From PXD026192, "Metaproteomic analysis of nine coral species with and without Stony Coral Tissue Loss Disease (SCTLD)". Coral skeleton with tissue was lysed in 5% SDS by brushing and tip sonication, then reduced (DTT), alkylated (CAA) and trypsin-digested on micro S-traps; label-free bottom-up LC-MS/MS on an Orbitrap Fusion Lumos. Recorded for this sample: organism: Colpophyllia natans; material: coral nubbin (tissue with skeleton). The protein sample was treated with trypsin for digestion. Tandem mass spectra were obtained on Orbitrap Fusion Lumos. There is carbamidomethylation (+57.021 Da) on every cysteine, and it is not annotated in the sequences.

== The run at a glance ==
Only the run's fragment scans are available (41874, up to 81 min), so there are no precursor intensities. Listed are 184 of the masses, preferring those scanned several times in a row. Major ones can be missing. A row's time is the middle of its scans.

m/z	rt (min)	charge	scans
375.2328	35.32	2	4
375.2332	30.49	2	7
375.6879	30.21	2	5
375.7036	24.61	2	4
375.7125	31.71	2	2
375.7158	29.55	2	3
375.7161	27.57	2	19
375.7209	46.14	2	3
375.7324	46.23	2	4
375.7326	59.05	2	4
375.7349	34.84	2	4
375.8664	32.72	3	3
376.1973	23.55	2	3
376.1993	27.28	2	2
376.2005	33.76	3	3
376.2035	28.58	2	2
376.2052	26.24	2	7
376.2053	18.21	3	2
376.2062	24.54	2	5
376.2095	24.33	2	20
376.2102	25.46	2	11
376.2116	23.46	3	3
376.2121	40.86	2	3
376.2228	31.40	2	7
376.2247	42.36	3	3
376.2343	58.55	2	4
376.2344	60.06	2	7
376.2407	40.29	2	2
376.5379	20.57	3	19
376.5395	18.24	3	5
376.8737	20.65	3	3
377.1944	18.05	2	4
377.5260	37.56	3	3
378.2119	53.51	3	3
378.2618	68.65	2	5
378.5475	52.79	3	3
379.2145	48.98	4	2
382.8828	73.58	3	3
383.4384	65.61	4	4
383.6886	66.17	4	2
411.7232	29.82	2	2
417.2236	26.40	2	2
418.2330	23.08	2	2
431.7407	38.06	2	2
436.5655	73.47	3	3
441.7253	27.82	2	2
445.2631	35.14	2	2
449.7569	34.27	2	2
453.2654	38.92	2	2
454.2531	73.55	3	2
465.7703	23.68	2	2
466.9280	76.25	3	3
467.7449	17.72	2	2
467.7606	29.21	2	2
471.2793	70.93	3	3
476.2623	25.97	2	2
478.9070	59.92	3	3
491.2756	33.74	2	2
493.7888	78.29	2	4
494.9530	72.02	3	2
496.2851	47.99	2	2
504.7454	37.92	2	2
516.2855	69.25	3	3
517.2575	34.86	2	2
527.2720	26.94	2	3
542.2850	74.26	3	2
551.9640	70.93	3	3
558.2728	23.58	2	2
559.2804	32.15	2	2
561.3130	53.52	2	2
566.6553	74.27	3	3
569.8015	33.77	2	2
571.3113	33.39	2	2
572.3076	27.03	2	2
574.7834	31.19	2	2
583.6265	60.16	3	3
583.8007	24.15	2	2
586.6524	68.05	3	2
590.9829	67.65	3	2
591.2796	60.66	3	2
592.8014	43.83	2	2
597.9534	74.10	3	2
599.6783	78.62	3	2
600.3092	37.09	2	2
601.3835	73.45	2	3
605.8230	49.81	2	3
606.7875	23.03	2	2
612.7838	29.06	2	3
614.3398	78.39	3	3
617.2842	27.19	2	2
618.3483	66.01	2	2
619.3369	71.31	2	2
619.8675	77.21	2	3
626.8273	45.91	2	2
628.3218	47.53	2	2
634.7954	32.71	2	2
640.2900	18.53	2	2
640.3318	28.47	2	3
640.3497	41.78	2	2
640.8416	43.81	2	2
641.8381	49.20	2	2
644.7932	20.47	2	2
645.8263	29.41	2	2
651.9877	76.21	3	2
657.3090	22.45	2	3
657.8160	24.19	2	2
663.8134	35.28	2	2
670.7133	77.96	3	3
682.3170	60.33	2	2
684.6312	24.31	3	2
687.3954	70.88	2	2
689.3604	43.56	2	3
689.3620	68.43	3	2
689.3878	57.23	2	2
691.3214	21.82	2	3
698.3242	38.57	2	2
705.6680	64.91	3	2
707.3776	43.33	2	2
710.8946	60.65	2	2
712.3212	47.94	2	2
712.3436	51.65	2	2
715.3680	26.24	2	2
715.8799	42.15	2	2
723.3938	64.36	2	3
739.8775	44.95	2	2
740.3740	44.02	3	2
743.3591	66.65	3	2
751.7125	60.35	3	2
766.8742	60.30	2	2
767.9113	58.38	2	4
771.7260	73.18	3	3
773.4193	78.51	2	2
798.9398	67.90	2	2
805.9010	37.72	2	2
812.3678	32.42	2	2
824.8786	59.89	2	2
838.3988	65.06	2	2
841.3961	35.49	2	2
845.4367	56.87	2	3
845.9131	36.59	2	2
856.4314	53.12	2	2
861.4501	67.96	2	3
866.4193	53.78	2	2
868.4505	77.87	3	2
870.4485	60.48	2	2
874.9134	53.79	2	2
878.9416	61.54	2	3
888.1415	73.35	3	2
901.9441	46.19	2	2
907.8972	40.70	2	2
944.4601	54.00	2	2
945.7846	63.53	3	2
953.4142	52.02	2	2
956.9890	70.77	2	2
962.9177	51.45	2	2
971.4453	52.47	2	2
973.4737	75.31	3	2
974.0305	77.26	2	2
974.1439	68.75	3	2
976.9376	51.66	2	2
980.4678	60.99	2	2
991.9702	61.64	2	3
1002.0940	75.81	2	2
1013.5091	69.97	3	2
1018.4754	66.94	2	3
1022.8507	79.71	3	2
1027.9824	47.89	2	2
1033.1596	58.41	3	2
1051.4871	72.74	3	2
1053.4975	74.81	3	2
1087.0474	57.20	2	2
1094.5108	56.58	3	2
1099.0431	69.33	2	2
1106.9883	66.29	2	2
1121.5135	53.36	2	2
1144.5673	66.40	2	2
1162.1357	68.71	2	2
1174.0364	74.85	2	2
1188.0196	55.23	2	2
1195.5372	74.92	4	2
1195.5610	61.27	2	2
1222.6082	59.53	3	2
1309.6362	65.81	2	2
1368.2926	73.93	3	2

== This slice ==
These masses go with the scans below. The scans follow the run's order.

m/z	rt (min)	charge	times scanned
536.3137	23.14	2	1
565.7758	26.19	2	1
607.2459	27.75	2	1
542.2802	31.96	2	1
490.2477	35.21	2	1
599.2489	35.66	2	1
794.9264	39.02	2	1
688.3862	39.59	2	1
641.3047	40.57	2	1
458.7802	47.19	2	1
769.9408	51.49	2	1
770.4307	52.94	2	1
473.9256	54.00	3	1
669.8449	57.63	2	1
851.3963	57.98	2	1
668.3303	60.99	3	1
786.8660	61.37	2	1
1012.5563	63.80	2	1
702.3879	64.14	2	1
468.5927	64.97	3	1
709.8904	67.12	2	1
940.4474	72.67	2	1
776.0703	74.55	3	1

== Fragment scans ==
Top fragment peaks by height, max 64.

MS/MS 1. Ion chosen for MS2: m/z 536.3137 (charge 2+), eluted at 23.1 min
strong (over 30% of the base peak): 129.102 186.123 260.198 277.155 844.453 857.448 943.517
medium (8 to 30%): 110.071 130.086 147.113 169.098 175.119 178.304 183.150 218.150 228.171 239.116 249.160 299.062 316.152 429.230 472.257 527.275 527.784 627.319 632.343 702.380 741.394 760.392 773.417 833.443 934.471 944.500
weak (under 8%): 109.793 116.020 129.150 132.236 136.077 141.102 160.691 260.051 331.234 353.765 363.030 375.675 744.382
Assignments: y1-H2O+ (129.102) | y1-NH3+ (130.086) | y1+ (147.113) | y2+ (218.150) | b2+ (228.171) | y3+ (331.234) | y6+ (702.380) | b7+ (741.394) | y7+ (773.417) | y8+ (844.453) | y9+ (943.517)
Ranking:
#1 KVAAEQNLAK (near certain, 99%)

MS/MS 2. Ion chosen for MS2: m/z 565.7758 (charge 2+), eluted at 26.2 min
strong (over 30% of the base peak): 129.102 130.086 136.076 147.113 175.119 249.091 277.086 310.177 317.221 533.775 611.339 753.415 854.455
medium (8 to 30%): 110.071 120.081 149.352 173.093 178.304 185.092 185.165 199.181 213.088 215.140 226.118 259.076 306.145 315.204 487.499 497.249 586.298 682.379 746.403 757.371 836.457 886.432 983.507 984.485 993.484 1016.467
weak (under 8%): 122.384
Assignments: y1-H2O+ (129.102) | y1-NH3+ (130.086) | immonium Y (136.076) | y1+ (147.113) | internal-TA (173.093) | b2-CH4SO+ (213.088) | internal-TL (215.140) | a2+ (249.091) | b2-H2O+ (259.076) | b2+ (277.086) | y2+ (310.177) | prec-CH4SO++ (533.775) | y5+ (611.339) | y6+ (682.379) | y7+ (753.415) | b8-CH4SO+ (757.371) | y8-H2O+ (836.457) | y9+ (983.507)
Ranking:
#1 M[+15.9949]ETAASTLYK (near certain, 99%)

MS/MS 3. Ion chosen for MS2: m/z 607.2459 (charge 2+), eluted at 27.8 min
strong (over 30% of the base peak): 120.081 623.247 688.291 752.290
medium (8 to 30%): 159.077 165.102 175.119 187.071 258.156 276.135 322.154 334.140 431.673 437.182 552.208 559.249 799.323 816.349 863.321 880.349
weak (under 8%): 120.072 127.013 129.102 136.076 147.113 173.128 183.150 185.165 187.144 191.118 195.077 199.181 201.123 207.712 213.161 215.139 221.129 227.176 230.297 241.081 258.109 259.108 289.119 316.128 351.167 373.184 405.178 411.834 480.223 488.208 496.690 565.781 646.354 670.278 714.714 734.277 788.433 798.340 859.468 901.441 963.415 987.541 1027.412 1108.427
Assignments: immonium F (120.081) | a2+ (159.077) | y1+ (175.119) | b2+ (187.071) | internal-QE (258.109) | y2-CH4SO+ (258.156) | internal-FQ (276.135) | b3-H2O+ (316.128) | y2+ (322.154) | b3+ (334.140) | y3-CH4SO+ (373.184) | internal-FQE (405.178) | y7-H2O++ (431.673) | y3+ (437.182) | y4-CH4SO+ (488.208) | y4+ (552.208) | y5-CH4SO+ (559.249) | y5+ (623.247) | y6-CH4SO+ (688.291) | y6-H2O+ (734.277) | y6+ (752.290) | y7-CH4SO+ (816.349) | y7-NH3+ (863.321) | y7+ (880.349) | y8-CH4SO+ (963.415) | y8+ (1027.412)
Ranking:
#1 DAFQEADDM[+15.9949]R (near certain, 99%)

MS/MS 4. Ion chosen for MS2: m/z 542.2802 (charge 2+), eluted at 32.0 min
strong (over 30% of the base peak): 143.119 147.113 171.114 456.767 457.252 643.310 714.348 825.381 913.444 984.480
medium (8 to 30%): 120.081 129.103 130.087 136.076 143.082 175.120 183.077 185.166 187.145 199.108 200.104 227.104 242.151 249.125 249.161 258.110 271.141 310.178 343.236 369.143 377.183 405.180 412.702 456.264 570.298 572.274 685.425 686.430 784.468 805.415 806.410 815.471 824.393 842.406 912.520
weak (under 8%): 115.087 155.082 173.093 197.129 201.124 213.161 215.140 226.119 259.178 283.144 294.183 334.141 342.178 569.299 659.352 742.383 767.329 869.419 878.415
Assignments: internal-AA-CO (115.087) | immonium F (120.081) | y1-H2O+ (129.103) | y1-NH3+ (130.087) | immonium Y (136.076) | internal-AA (143.082) | a2+ (143.119) | y1+ (147.113) | b2+ (171.114) | internal-AQ (200.104) | b3+ (242.151) | internal-AAD (258.110) | internal-AAQ (271.141) | y2+ (310.178) | internal-ADF (334.141) | internal-AAQA (342.178) | internal-AADF (405.180) | y7-H2O++ (412.702) | y4+ (572.274) | y5+ (643.310) | y6+ (714.348) | y7-H2O+ (824.393) | y7-NH3+ (825.381) | y7+ (842.406) | y8+ (913.444) | y9+ (984.480)
Ranking:
#1 VAAQAADFYK (near certain, 99%)

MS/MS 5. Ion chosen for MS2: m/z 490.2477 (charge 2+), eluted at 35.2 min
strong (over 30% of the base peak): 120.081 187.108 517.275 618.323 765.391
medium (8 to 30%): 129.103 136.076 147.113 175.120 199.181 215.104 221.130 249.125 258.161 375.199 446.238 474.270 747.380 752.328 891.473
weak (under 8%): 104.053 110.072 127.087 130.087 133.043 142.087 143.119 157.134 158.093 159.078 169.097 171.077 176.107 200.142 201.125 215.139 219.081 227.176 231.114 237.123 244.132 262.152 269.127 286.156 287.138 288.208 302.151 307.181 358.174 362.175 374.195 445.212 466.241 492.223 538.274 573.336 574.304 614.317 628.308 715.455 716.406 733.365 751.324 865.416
Assignments: immonium F (120.081) | y1-NH3+ (158.093) | y1+ (175.120) | a2+ (187.108) | b2+ (215.104) | internal-FT-CO (221.130) | internal-FT-H2O (231.114) | internal-TAA (244.132) | internal-FT (249.125) | y2-NH3+ (287.138) | y3-NH3+ (358.174) | b3+ (362.175) | y7-H2O++ (374.195) | y3+ (375.199) | b4-H2O+ (445.212) | y4+ (446.238) | y5+ (517.275) | y6+ (618.323) | y7-H2O+ (747.380) | y7+ (765.391)
Ranking:
#1 DVFTAAAER (near certain, 99%)

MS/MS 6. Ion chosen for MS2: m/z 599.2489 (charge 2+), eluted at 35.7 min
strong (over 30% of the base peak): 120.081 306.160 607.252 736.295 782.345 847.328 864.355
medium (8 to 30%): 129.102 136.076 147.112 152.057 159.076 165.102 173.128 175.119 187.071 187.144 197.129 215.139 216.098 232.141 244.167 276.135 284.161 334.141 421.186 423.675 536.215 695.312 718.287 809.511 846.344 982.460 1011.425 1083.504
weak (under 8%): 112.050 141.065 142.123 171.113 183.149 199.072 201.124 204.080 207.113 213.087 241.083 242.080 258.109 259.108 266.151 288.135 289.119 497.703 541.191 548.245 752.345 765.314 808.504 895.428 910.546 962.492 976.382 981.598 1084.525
Compared with scan 3, this peptide measures about 15.99 Da lighter. Recurring here: scan 3's b2+, b3+ and y1+. Moved by the same mass: that scan's y2+ to 306.160, y3+ to 421.186, y4+ to 536.215, y5+ to 607.252, y6+ to 736.295.
Assignments: immonium F (120.081) | a2+ (159.076) | y1+ (175.119) | b2+ (187.071) | internal-QE (258.109) | internal-FQ (276.135) | y2+ (306.160) | b3+ (334.141) | y3+ (421.186) | y7-H2O++ (423.675) | y8-NH3++ (497.703) | y4+ (536.215) | y5+ (607.252) | y6-H2O+ (718.287) | y6+ (736.295) | y7-H2O+ (846.344) | y7-NH3+ (847.328) | y7+ (864.355) | y8+ (1011.425)
Ranking:
#1 DAFQEADDMR (near certain, 99%)

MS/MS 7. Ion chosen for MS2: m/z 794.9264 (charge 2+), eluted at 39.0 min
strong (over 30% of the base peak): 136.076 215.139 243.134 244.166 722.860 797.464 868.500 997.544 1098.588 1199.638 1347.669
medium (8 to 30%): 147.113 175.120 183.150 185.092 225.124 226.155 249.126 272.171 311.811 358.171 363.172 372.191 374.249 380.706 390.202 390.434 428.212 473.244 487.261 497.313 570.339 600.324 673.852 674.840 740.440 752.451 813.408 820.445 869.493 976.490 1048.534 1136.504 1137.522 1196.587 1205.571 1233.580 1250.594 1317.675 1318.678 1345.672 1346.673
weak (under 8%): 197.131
Assignments: y1+ (147.113) | a2+ (215.139) | b2-H2O+ (225.124) | y2-H2O+ (226.155) | b2+ (243.134) | y2+ (244.166) | b3-H2O+ (372.191) | b3+ (390.202) | b4-H2O+ (473.244) | y5+ (497.313) | y12++ (600.324) | y13++ (673.852) | y7+ (740.440) | y8+ (797.464) | y9+ (868.500) | y10+ (997.544) | y11+ (1098.588) | y12+ (1199.638) | a13+ (1317.675) | a13+ isotope (1318.678) | b13+ (1345.672)
Ranking:
#1 Q[+0.9840]LFTTEAGSRPGVPK (near certain, 99%)

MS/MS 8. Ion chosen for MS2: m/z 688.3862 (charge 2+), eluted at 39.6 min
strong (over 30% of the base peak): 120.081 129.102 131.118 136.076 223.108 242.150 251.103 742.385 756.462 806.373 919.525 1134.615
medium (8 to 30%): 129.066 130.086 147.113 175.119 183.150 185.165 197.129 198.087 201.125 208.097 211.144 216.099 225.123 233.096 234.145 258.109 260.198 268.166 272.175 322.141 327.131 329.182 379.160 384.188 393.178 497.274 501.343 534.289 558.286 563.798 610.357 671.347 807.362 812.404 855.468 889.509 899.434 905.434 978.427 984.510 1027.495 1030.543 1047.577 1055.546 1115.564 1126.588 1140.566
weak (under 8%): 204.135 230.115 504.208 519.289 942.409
Assignments: y1-H2O+ (129.102) | y1-NH3+ (130.086) | immonium Y (136.076) | y1+ (147.113) | b2-NH3+ (225.123) | b2+ (242.150) | y2+ (260.198) | b3+ (329.182) | internal-SQY (379.160) | internal-PSAQ (384.188) | internal-PSAQI (497.274) | y4+ (501.343) | internal-PSAQIL (610.357) | y7+ (756.462) | y8+ (919.525) | y9+ (1047.577) | y10+ (1134.615)
Ranking:
#1 IQSQYPSAQILK (near certain, 99%)
Likely also present: SYAAEIAHNVSSK, 2+, precursor 688.85. Ions: y2+ (234.145) | b2+ (251.103) | b3+ (322.141) | b4+ (393.178) | y5+ (534.289) | y6+ (671.347) | y7+ (742.385) | y8+ (855.468) | y9+ (984.510) | y10+ (1055.546) | y11+ (1126.588)

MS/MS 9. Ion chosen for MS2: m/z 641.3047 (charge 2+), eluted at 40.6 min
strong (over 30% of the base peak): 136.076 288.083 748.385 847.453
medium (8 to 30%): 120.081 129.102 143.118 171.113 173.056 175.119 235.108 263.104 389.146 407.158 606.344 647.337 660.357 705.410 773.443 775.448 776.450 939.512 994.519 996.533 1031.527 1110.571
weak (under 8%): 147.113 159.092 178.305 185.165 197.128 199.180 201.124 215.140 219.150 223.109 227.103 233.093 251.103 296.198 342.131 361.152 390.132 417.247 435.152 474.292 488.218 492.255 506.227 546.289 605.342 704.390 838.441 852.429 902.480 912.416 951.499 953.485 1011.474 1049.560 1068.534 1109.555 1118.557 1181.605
Assignments: immonium F (120.081) | b2+ (173.056) | y1+ (175.119) | b3+ (288.083) | a4+ (407.158) | y3+ (417.247) | b4+ (435.152) | y4+ (546.289) | y7+ (847.453) | y8+ (994.519) | y9+ (1109.555)
Ranking:
#1 GDDFITSEIER (very likely, 95%)

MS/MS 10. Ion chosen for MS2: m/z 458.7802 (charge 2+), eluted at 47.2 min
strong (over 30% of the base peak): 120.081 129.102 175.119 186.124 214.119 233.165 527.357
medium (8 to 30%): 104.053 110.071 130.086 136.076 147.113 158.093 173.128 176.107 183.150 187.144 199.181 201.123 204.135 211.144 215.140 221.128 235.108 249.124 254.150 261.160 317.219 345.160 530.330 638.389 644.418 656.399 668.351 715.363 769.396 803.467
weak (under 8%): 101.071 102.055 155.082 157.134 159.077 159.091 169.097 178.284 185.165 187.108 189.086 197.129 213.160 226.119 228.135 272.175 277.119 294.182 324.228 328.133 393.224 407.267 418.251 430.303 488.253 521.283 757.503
Assignments: immonium E (102.055) | immonium F (120.081) | y1-H2O+ (129.102) | y1-NH3+ (130.086) | y1+ (147.113) | internal-PL-CO (183.150) | y2-H2O+ (186.124) | y2-NH3+ (187.108) | y2+ (204.135) | internal-PL (211.144) | a2+ (233.165) | internal-FE-CO (249.124) | b2+ (261.160) | internal-FE (277.119) | y3+ (317.219) | internal-PLI (324.228) | y4+ (430.303) | y5+ (527.357) | y6-H2O+ (638.389) | y6+ (656.399) | y7+ (803.467)
Ranking:
#1 LFEPLIGK (near certain, 99%)

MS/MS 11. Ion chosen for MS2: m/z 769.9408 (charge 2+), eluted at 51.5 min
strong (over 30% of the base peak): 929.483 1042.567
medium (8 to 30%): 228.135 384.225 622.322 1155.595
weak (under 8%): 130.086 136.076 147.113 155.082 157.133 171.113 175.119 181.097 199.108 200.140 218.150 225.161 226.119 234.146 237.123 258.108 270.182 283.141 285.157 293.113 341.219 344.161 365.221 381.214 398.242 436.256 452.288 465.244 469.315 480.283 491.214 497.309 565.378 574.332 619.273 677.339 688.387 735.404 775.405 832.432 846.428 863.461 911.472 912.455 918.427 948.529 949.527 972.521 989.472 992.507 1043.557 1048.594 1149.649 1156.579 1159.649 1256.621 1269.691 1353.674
Assignments: internal-PG (155.082) | y1+ (175.119) | internal-IN-CO (200.140) | internal-IN (228.135) | b3+ (270.182) | internal-INI (341.219) | b4+ (384.225) | y10++ (465.244) | a5+ (469.315) | b5-NH3+ (480.283) | b5+ (497.309) | y8+ (775.405) | y9+ (832.432) | y10-H2O+ (911.472) | y10-NH3+ (912.455) | y10+ (929.483) | y11+ (1042.567) | y13+ (1269.691)
Ranking:
#1 GVINILPGSGSVVGNR (near certain, 98%)

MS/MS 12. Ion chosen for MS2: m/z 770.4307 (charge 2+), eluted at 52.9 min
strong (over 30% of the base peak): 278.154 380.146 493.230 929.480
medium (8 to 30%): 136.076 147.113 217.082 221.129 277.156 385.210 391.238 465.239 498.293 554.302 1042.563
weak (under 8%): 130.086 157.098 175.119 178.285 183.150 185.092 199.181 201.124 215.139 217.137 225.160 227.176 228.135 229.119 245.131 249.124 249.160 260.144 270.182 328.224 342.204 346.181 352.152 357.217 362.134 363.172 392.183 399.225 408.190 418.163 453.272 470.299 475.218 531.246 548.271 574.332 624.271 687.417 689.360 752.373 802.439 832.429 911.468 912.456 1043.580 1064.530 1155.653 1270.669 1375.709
Relative to scan 11, the neutral mass is about 0.98 Da heavier. Shared peaks include scan 11's b3+, y1+, y9+, y10+ and y11+. Shifted by that mass: that scan's b4+ to 385.210, b5+ to 498.293, y13+ to 1270.669.
Assignments: b2+ (157.098) | y1+ (175.119) | b3+ (270.182) | internal-IN[+0.9840]I (342.204) | y3+ (346.181) | b4+ (385.210) | a5+ (470.299) | b5+ (498.293) | y9+ (832.429) | y10-H2O+ (911.468) | y10-NH3+ (912.456) | y10+ (929.480) | y11+ (1042.563) | y12+ (1155.653) | y13+ (1270.669)
Ranking:
#1 GVIN[+0.9840]ILPGSGSVVGNR (near certain, 99%)

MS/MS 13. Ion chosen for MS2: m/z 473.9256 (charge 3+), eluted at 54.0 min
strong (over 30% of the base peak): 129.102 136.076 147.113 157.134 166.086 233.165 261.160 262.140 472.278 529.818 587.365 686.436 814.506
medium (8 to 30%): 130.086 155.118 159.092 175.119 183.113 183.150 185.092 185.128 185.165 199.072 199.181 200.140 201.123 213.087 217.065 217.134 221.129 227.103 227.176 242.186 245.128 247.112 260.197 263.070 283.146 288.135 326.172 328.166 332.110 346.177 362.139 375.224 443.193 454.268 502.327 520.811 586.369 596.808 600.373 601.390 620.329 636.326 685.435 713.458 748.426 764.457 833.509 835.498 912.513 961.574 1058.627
Assignments: none made
Ranking: no peptide assigned

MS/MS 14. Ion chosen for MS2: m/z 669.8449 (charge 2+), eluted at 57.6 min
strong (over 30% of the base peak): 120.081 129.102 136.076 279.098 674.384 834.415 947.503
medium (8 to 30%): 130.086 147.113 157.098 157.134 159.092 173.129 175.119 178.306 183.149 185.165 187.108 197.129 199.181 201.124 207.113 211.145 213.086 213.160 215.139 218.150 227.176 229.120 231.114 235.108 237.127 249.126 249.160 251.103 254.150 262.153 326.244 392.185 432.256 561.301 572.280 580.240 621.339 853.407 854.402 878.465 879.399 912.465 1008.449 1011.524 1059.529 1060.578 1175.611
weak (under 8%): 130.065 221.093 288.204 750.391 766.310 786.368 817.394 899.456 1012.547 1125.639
Assignments: immonium Y (136.076) | internal-IS-CO (173.129) | y1+ (175.119) | internal-LL-CO (199.181) | internal-IS (201.124) | internal-LL (227.176) | internal-DL (229.120) | a2+ (251.103) | y2+ (262.153) | b2+ (279.098) | b3+ (392.185) | y4+ (432.256) | y5+ (561.301) | y6+ (674.384) | y7-NH3+ (817.394) | y7+ (834.415) | y8+ (947.503) | b9-H2O+ (1059.529) | y9+ (1060.578) | y10+ (1175.611)
Ranking:
#1 YDLLCLEGISR (near certain, 99%)

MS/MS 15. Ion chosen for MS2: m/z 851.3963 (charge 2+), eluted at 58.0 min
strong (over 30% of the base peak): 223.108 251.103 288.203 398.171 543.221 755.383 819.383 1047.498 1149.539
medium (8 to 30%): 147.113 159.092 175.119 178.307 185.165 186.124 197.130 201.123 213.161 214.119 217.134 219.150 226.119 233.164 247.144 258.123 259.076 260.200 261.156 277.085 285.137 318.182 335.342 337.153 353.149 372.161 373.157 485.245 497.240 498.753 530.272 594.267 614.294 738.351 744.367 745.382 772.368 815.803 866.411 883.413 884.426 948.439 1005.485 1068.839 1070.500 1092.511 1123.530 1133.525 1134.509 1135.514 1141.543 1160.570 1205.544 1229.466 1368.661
Assignments: y1+ (147.113) | immonium W (159.092) | a2+ (223.108) | b2+ (251.103) | y2+ (261.156) | internal-FVA (318.182) | internal-PQM[+15.9949] (373.157) | b3+ (398.171) | b4+ (497.240) | y4-CH4SO+ (530.272) | y4+ (594.267) | y6-CH4SO+ (755.383) | y6+ (819.383) | y7-CH4SO+ (884.426) | y8-CH4SO+ (1070.500) | y8+ (1134.509) | y8+ isotope (1135.514) | y9-CH4SO+ (1141.543) | y9+ (1205.544)
Ranking:
#1 SYFVAWEPQM[+15.9949]WNK (near certain, 98%)

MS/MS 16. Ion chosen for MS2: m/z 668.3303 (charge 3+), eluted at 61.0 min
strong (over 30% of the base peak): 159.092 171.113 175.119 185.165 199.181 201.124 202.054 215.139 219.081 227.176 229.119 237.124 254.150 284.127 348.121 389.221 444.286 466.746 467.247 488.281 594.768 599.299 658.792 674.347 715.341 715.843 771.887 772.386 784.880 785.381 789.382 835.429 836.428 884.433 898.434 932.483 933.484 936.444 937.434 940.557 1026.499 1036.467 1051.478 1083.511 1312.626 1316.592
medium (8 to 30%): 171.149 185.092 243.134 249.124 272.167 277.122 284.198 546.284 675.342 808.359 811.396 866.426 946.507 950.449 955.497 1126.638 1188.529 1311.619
Assignments: y1+ (175.119) | b2+ (219.081) | b3-CH4SO+ (284.127) | internal-ILG (284.198) | b3+ (348.121) | y4+ (488.281) | y10++ (594.768) | y12++ (658.792) | y6+ (674.347) | y13++ (715.341) | y13++ isotope (715.843) | y14++ (771.887) | y14++ isotope (772.386) | y7+ (789.382) | y16-NH3++ (884.433) | y8+ (936.444) | y9+ (1051.478) | y10+ (1188.529) | b12-H2O+ (1311.619) | b12-H2O+ isotope (1312.626) | y12+ (1316.592)
Ranking:
#1 AM[+15.9949]EIILGAHDFDADLAER (very likely, 90%)

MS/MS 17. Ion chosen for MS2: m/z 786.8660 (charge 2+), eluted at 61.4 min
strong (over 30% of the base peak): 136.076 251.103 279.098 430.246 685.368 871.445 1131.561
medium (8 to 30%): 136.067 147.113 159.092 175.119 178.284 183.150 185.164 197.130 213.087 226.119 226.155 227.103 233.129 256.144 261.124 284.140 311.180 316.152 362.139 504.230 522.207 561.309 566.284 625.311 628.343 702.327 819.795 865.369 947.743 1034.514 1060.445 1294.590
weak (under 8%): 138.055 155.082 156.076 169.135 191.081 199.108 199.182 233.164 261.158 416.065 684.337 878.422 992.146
Assignments: immonium Y (136.076) | y1+ (147.113) | internal-GP (155.082) | immonium W (159.092) | internal-PT (199.108) | internal-YP-CO (233.129) | a2+ (251.103) | internal-PW-CO (256.144) | internal-YP (261.124) | b2+ (279.098) | internal-PW (284.140) | y3+ (430.246) | y9++ (566.284) | y5+ (628.343) | y6+ (685.368) | internal-PYWGPT (702.327) | y7+ (871.445) | y8+ (1034.514) | y9+ (1131.561)
Ranking:
#1 DYYPYWGPTPWK (near certain, 99%)

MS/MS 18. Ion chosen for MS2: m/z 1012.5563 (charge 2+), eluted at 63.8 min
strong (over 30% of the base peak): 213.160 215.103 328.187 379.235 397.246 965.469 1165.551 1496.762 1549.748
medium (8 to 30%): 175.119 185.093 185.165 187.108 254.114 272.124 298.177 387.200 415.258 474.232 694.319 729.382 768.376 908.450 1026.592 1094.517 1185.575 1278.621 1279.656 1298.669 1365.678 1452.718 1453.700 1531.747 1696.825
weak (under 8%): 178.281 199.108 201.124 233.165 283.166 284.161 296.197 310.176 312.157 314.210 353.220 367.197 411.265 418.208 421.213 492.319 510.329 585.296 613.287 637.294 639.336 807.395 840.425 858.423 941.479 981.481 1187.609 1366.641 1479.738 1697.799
Assignments: a2+ (185.165) | b2+ (213.160) | b3-H2O+ (296.197) | y2+ (310.176) | b3+ (314.210) | b4-H2O+ (397.246) | b4+ (415.258) | internal-GFNV (418.208) | y3-H2O+ (421.213) | b5-H2O+ (510.329) | y5+ (639.336) | y6+ (768.376) | y8+ (981.481) | y10+ (1185.575) | y11+ (1298.669) | y13-NH3+ (1479.738) | y13+ (1496.762)
Ranking:
#1 IVTTIPTIGFNVETVEYK (near certain, 99%)

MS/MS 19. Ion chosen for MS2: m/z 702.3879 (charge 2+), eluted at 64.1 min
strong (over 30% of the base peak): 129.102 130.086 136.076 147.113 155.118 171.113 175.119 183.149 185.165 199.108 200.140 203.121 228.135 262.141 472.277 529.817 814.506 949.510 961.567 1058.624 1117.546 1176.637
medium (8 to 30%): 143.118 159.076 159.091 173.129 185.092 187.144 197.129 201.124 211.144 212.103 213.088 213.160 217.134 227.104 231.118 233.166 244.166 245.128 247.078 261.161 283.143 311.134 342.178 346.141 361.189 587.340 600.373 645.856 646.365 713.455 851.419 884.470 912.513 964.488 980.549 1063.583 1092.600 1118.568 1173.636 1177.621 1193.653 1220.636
Assignments: none made
Ranking: not identified

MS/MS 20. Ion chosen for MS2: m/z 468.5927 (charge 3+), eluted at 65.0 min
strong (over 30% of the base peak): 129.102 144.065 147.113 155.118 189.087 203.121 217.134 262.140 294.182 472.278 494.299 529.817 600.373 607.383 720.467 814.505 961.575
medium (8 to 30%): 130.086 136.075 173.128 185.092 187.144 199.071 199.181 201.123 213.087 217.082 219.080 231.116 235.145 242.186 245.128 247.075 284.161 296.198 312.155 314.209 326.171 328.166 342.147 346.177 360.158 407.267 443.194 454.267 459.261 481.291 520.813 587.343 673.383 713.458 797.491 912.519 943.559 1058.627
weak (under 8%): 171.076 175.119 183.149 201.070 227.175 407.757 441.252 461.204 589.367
Assignments: none made
Ranking: no peptide assigned

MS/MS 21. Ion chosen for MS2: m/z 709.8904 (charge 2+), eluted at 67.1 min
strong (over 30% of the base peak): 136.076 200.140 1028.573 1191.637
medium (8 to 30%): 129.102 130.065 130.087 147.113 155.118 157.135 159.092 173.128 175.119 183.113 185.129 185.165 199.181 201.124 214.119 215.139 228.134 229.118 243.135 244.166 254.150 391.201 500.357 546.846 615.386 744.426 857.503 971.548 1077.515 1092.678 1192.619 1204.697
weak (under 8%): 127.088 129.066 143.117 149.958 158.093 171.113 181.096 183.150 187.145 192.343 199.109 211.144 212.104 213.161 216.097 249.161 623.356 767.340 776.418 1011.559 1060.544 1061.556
Assignments: immonium Y (136.076) | y1-NH3+ (158.093) | y1+ (175.119) | internal-LV-CO (185.165) | a2+ (200.140) | internal-DI-CO (201.124) | internal-LV (213.161) | internal-IE-CO (215.139) | b2+ (228.134) | internal-DI (229.118) | internal-IE (243.135) | b3+ (391.201) | y4+ (500.357) | y5+ (615.386) | y6+ (744.426) | y7+ (857.503) | y8+ (971.548) | y9+ (1028.573) | y10+ (1191.637)
Ranking:
#1 NIYGNIEDILVR (near certain, 99%)

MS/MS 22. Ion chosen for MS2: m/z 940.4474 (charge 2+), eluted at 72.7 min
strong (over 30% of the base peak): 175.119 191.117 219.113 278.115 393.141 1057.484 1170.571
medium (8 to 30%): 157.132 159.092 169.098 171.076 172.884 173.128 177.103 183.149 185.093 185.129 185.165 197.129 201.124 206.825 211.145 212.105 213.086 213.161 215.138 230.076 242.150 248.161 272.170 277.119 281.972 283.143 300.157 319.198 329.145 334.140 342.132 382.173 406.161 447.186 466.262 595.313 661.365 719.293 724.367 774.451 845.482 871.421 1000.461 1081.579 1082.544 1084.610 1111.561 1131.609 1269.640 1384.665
Assignments: a2+ (191.117) | b2+ (219.113) | y2+ (248.161) | internal-LGE (300.157) | y3+ (319.198) | internal-NDV (329.145) | internal-GEF (334.140) | b3+ (382.173) | internal-YND (393.141) | internal-EFE (406.161) | y4+ (466.262) | y5+ (595.313) | y7+ (871.421) | y8+ (1000.461) | y9+ (1057.484) | y10+ (1170.571) | y11+ (1269.640) | y12+ (1384.665)
Ranking:
#1 AFYNDVLGEFEEFATK (near certain, 99%)

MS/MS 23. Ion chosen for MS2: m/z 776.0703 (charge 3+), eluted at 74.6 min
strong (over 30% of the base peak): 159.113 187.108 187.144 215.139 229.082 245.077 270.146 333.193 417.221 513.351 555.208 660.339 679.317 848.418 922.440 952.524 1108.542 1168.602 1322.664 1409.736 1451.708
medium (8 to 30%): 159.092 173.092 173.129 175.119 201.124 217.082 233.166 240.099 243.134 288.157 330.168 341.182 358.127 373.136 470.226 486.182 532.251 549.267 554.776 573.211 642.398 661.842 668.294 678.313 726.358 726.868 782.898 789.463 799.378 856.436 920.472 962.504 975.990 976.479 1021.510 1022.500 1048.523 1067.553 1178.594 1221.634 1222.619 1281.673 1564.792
Assignments: a2+ (187.144) | b2+ (215.139) | b4-H2O+ (341.182) | b5-H2O+ (470.226) | y4+ (513.351) | y5+ (642.398) | y6+ (789.463) | b8-H2O+ (799.378) | y7+ (952.524) | y9+ (1168.602) | y10+ (1281.673) | y12+ (1409.736)
Ranking:
#1 LTGSETLDVGALSEYFEPLRK as its M+1 isotope (very likely, 90%)

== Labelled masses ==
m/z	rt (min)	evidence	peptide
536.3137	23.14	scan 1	KVAAEQNLAK
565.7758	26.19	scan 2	M[+15.9949]ETAASTLYK
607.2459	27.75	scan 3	DAFQEADDM[+15.9949]R
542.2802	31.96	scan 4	VAAQAADFYK
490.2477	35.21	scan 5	DVFTAAAER
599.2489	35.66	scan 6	DAFQEADDMR
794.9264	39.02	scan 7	Q[+0.9840]LFTTEAGSRPGVPK
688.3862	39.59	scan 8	IQSQYPSAQILK
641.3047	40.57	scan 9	GDDFITSEIER
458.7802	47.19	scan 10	LFEPLIGK
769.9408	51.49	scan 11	GVINILPGSGSVVGNR
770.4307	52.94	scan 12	GVIN[+0.9840]ILPGSGSVVGNR
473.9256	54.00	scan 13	not assigned
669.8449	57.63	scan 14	YDLLCLEGISR
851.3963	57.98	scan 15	SYFVAWEPQM[+15.9949]WNK
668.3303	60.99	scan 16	AM[+15.9949]EIILGAHDFDADLAER
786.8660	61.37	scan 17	DYYPYWGPTPWK
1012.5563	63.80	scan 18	IVTTIPTIGFNVETVEYK
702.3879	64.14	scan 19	not assigned
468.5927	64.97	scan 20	not assigned
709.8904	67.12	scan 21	NIYGNIEDILVR
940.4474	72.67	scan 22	AFYNDVLGEFEEFATK
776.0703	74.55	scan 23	LTGSETLDVGALSEYFEPLRK as its M+1 isotope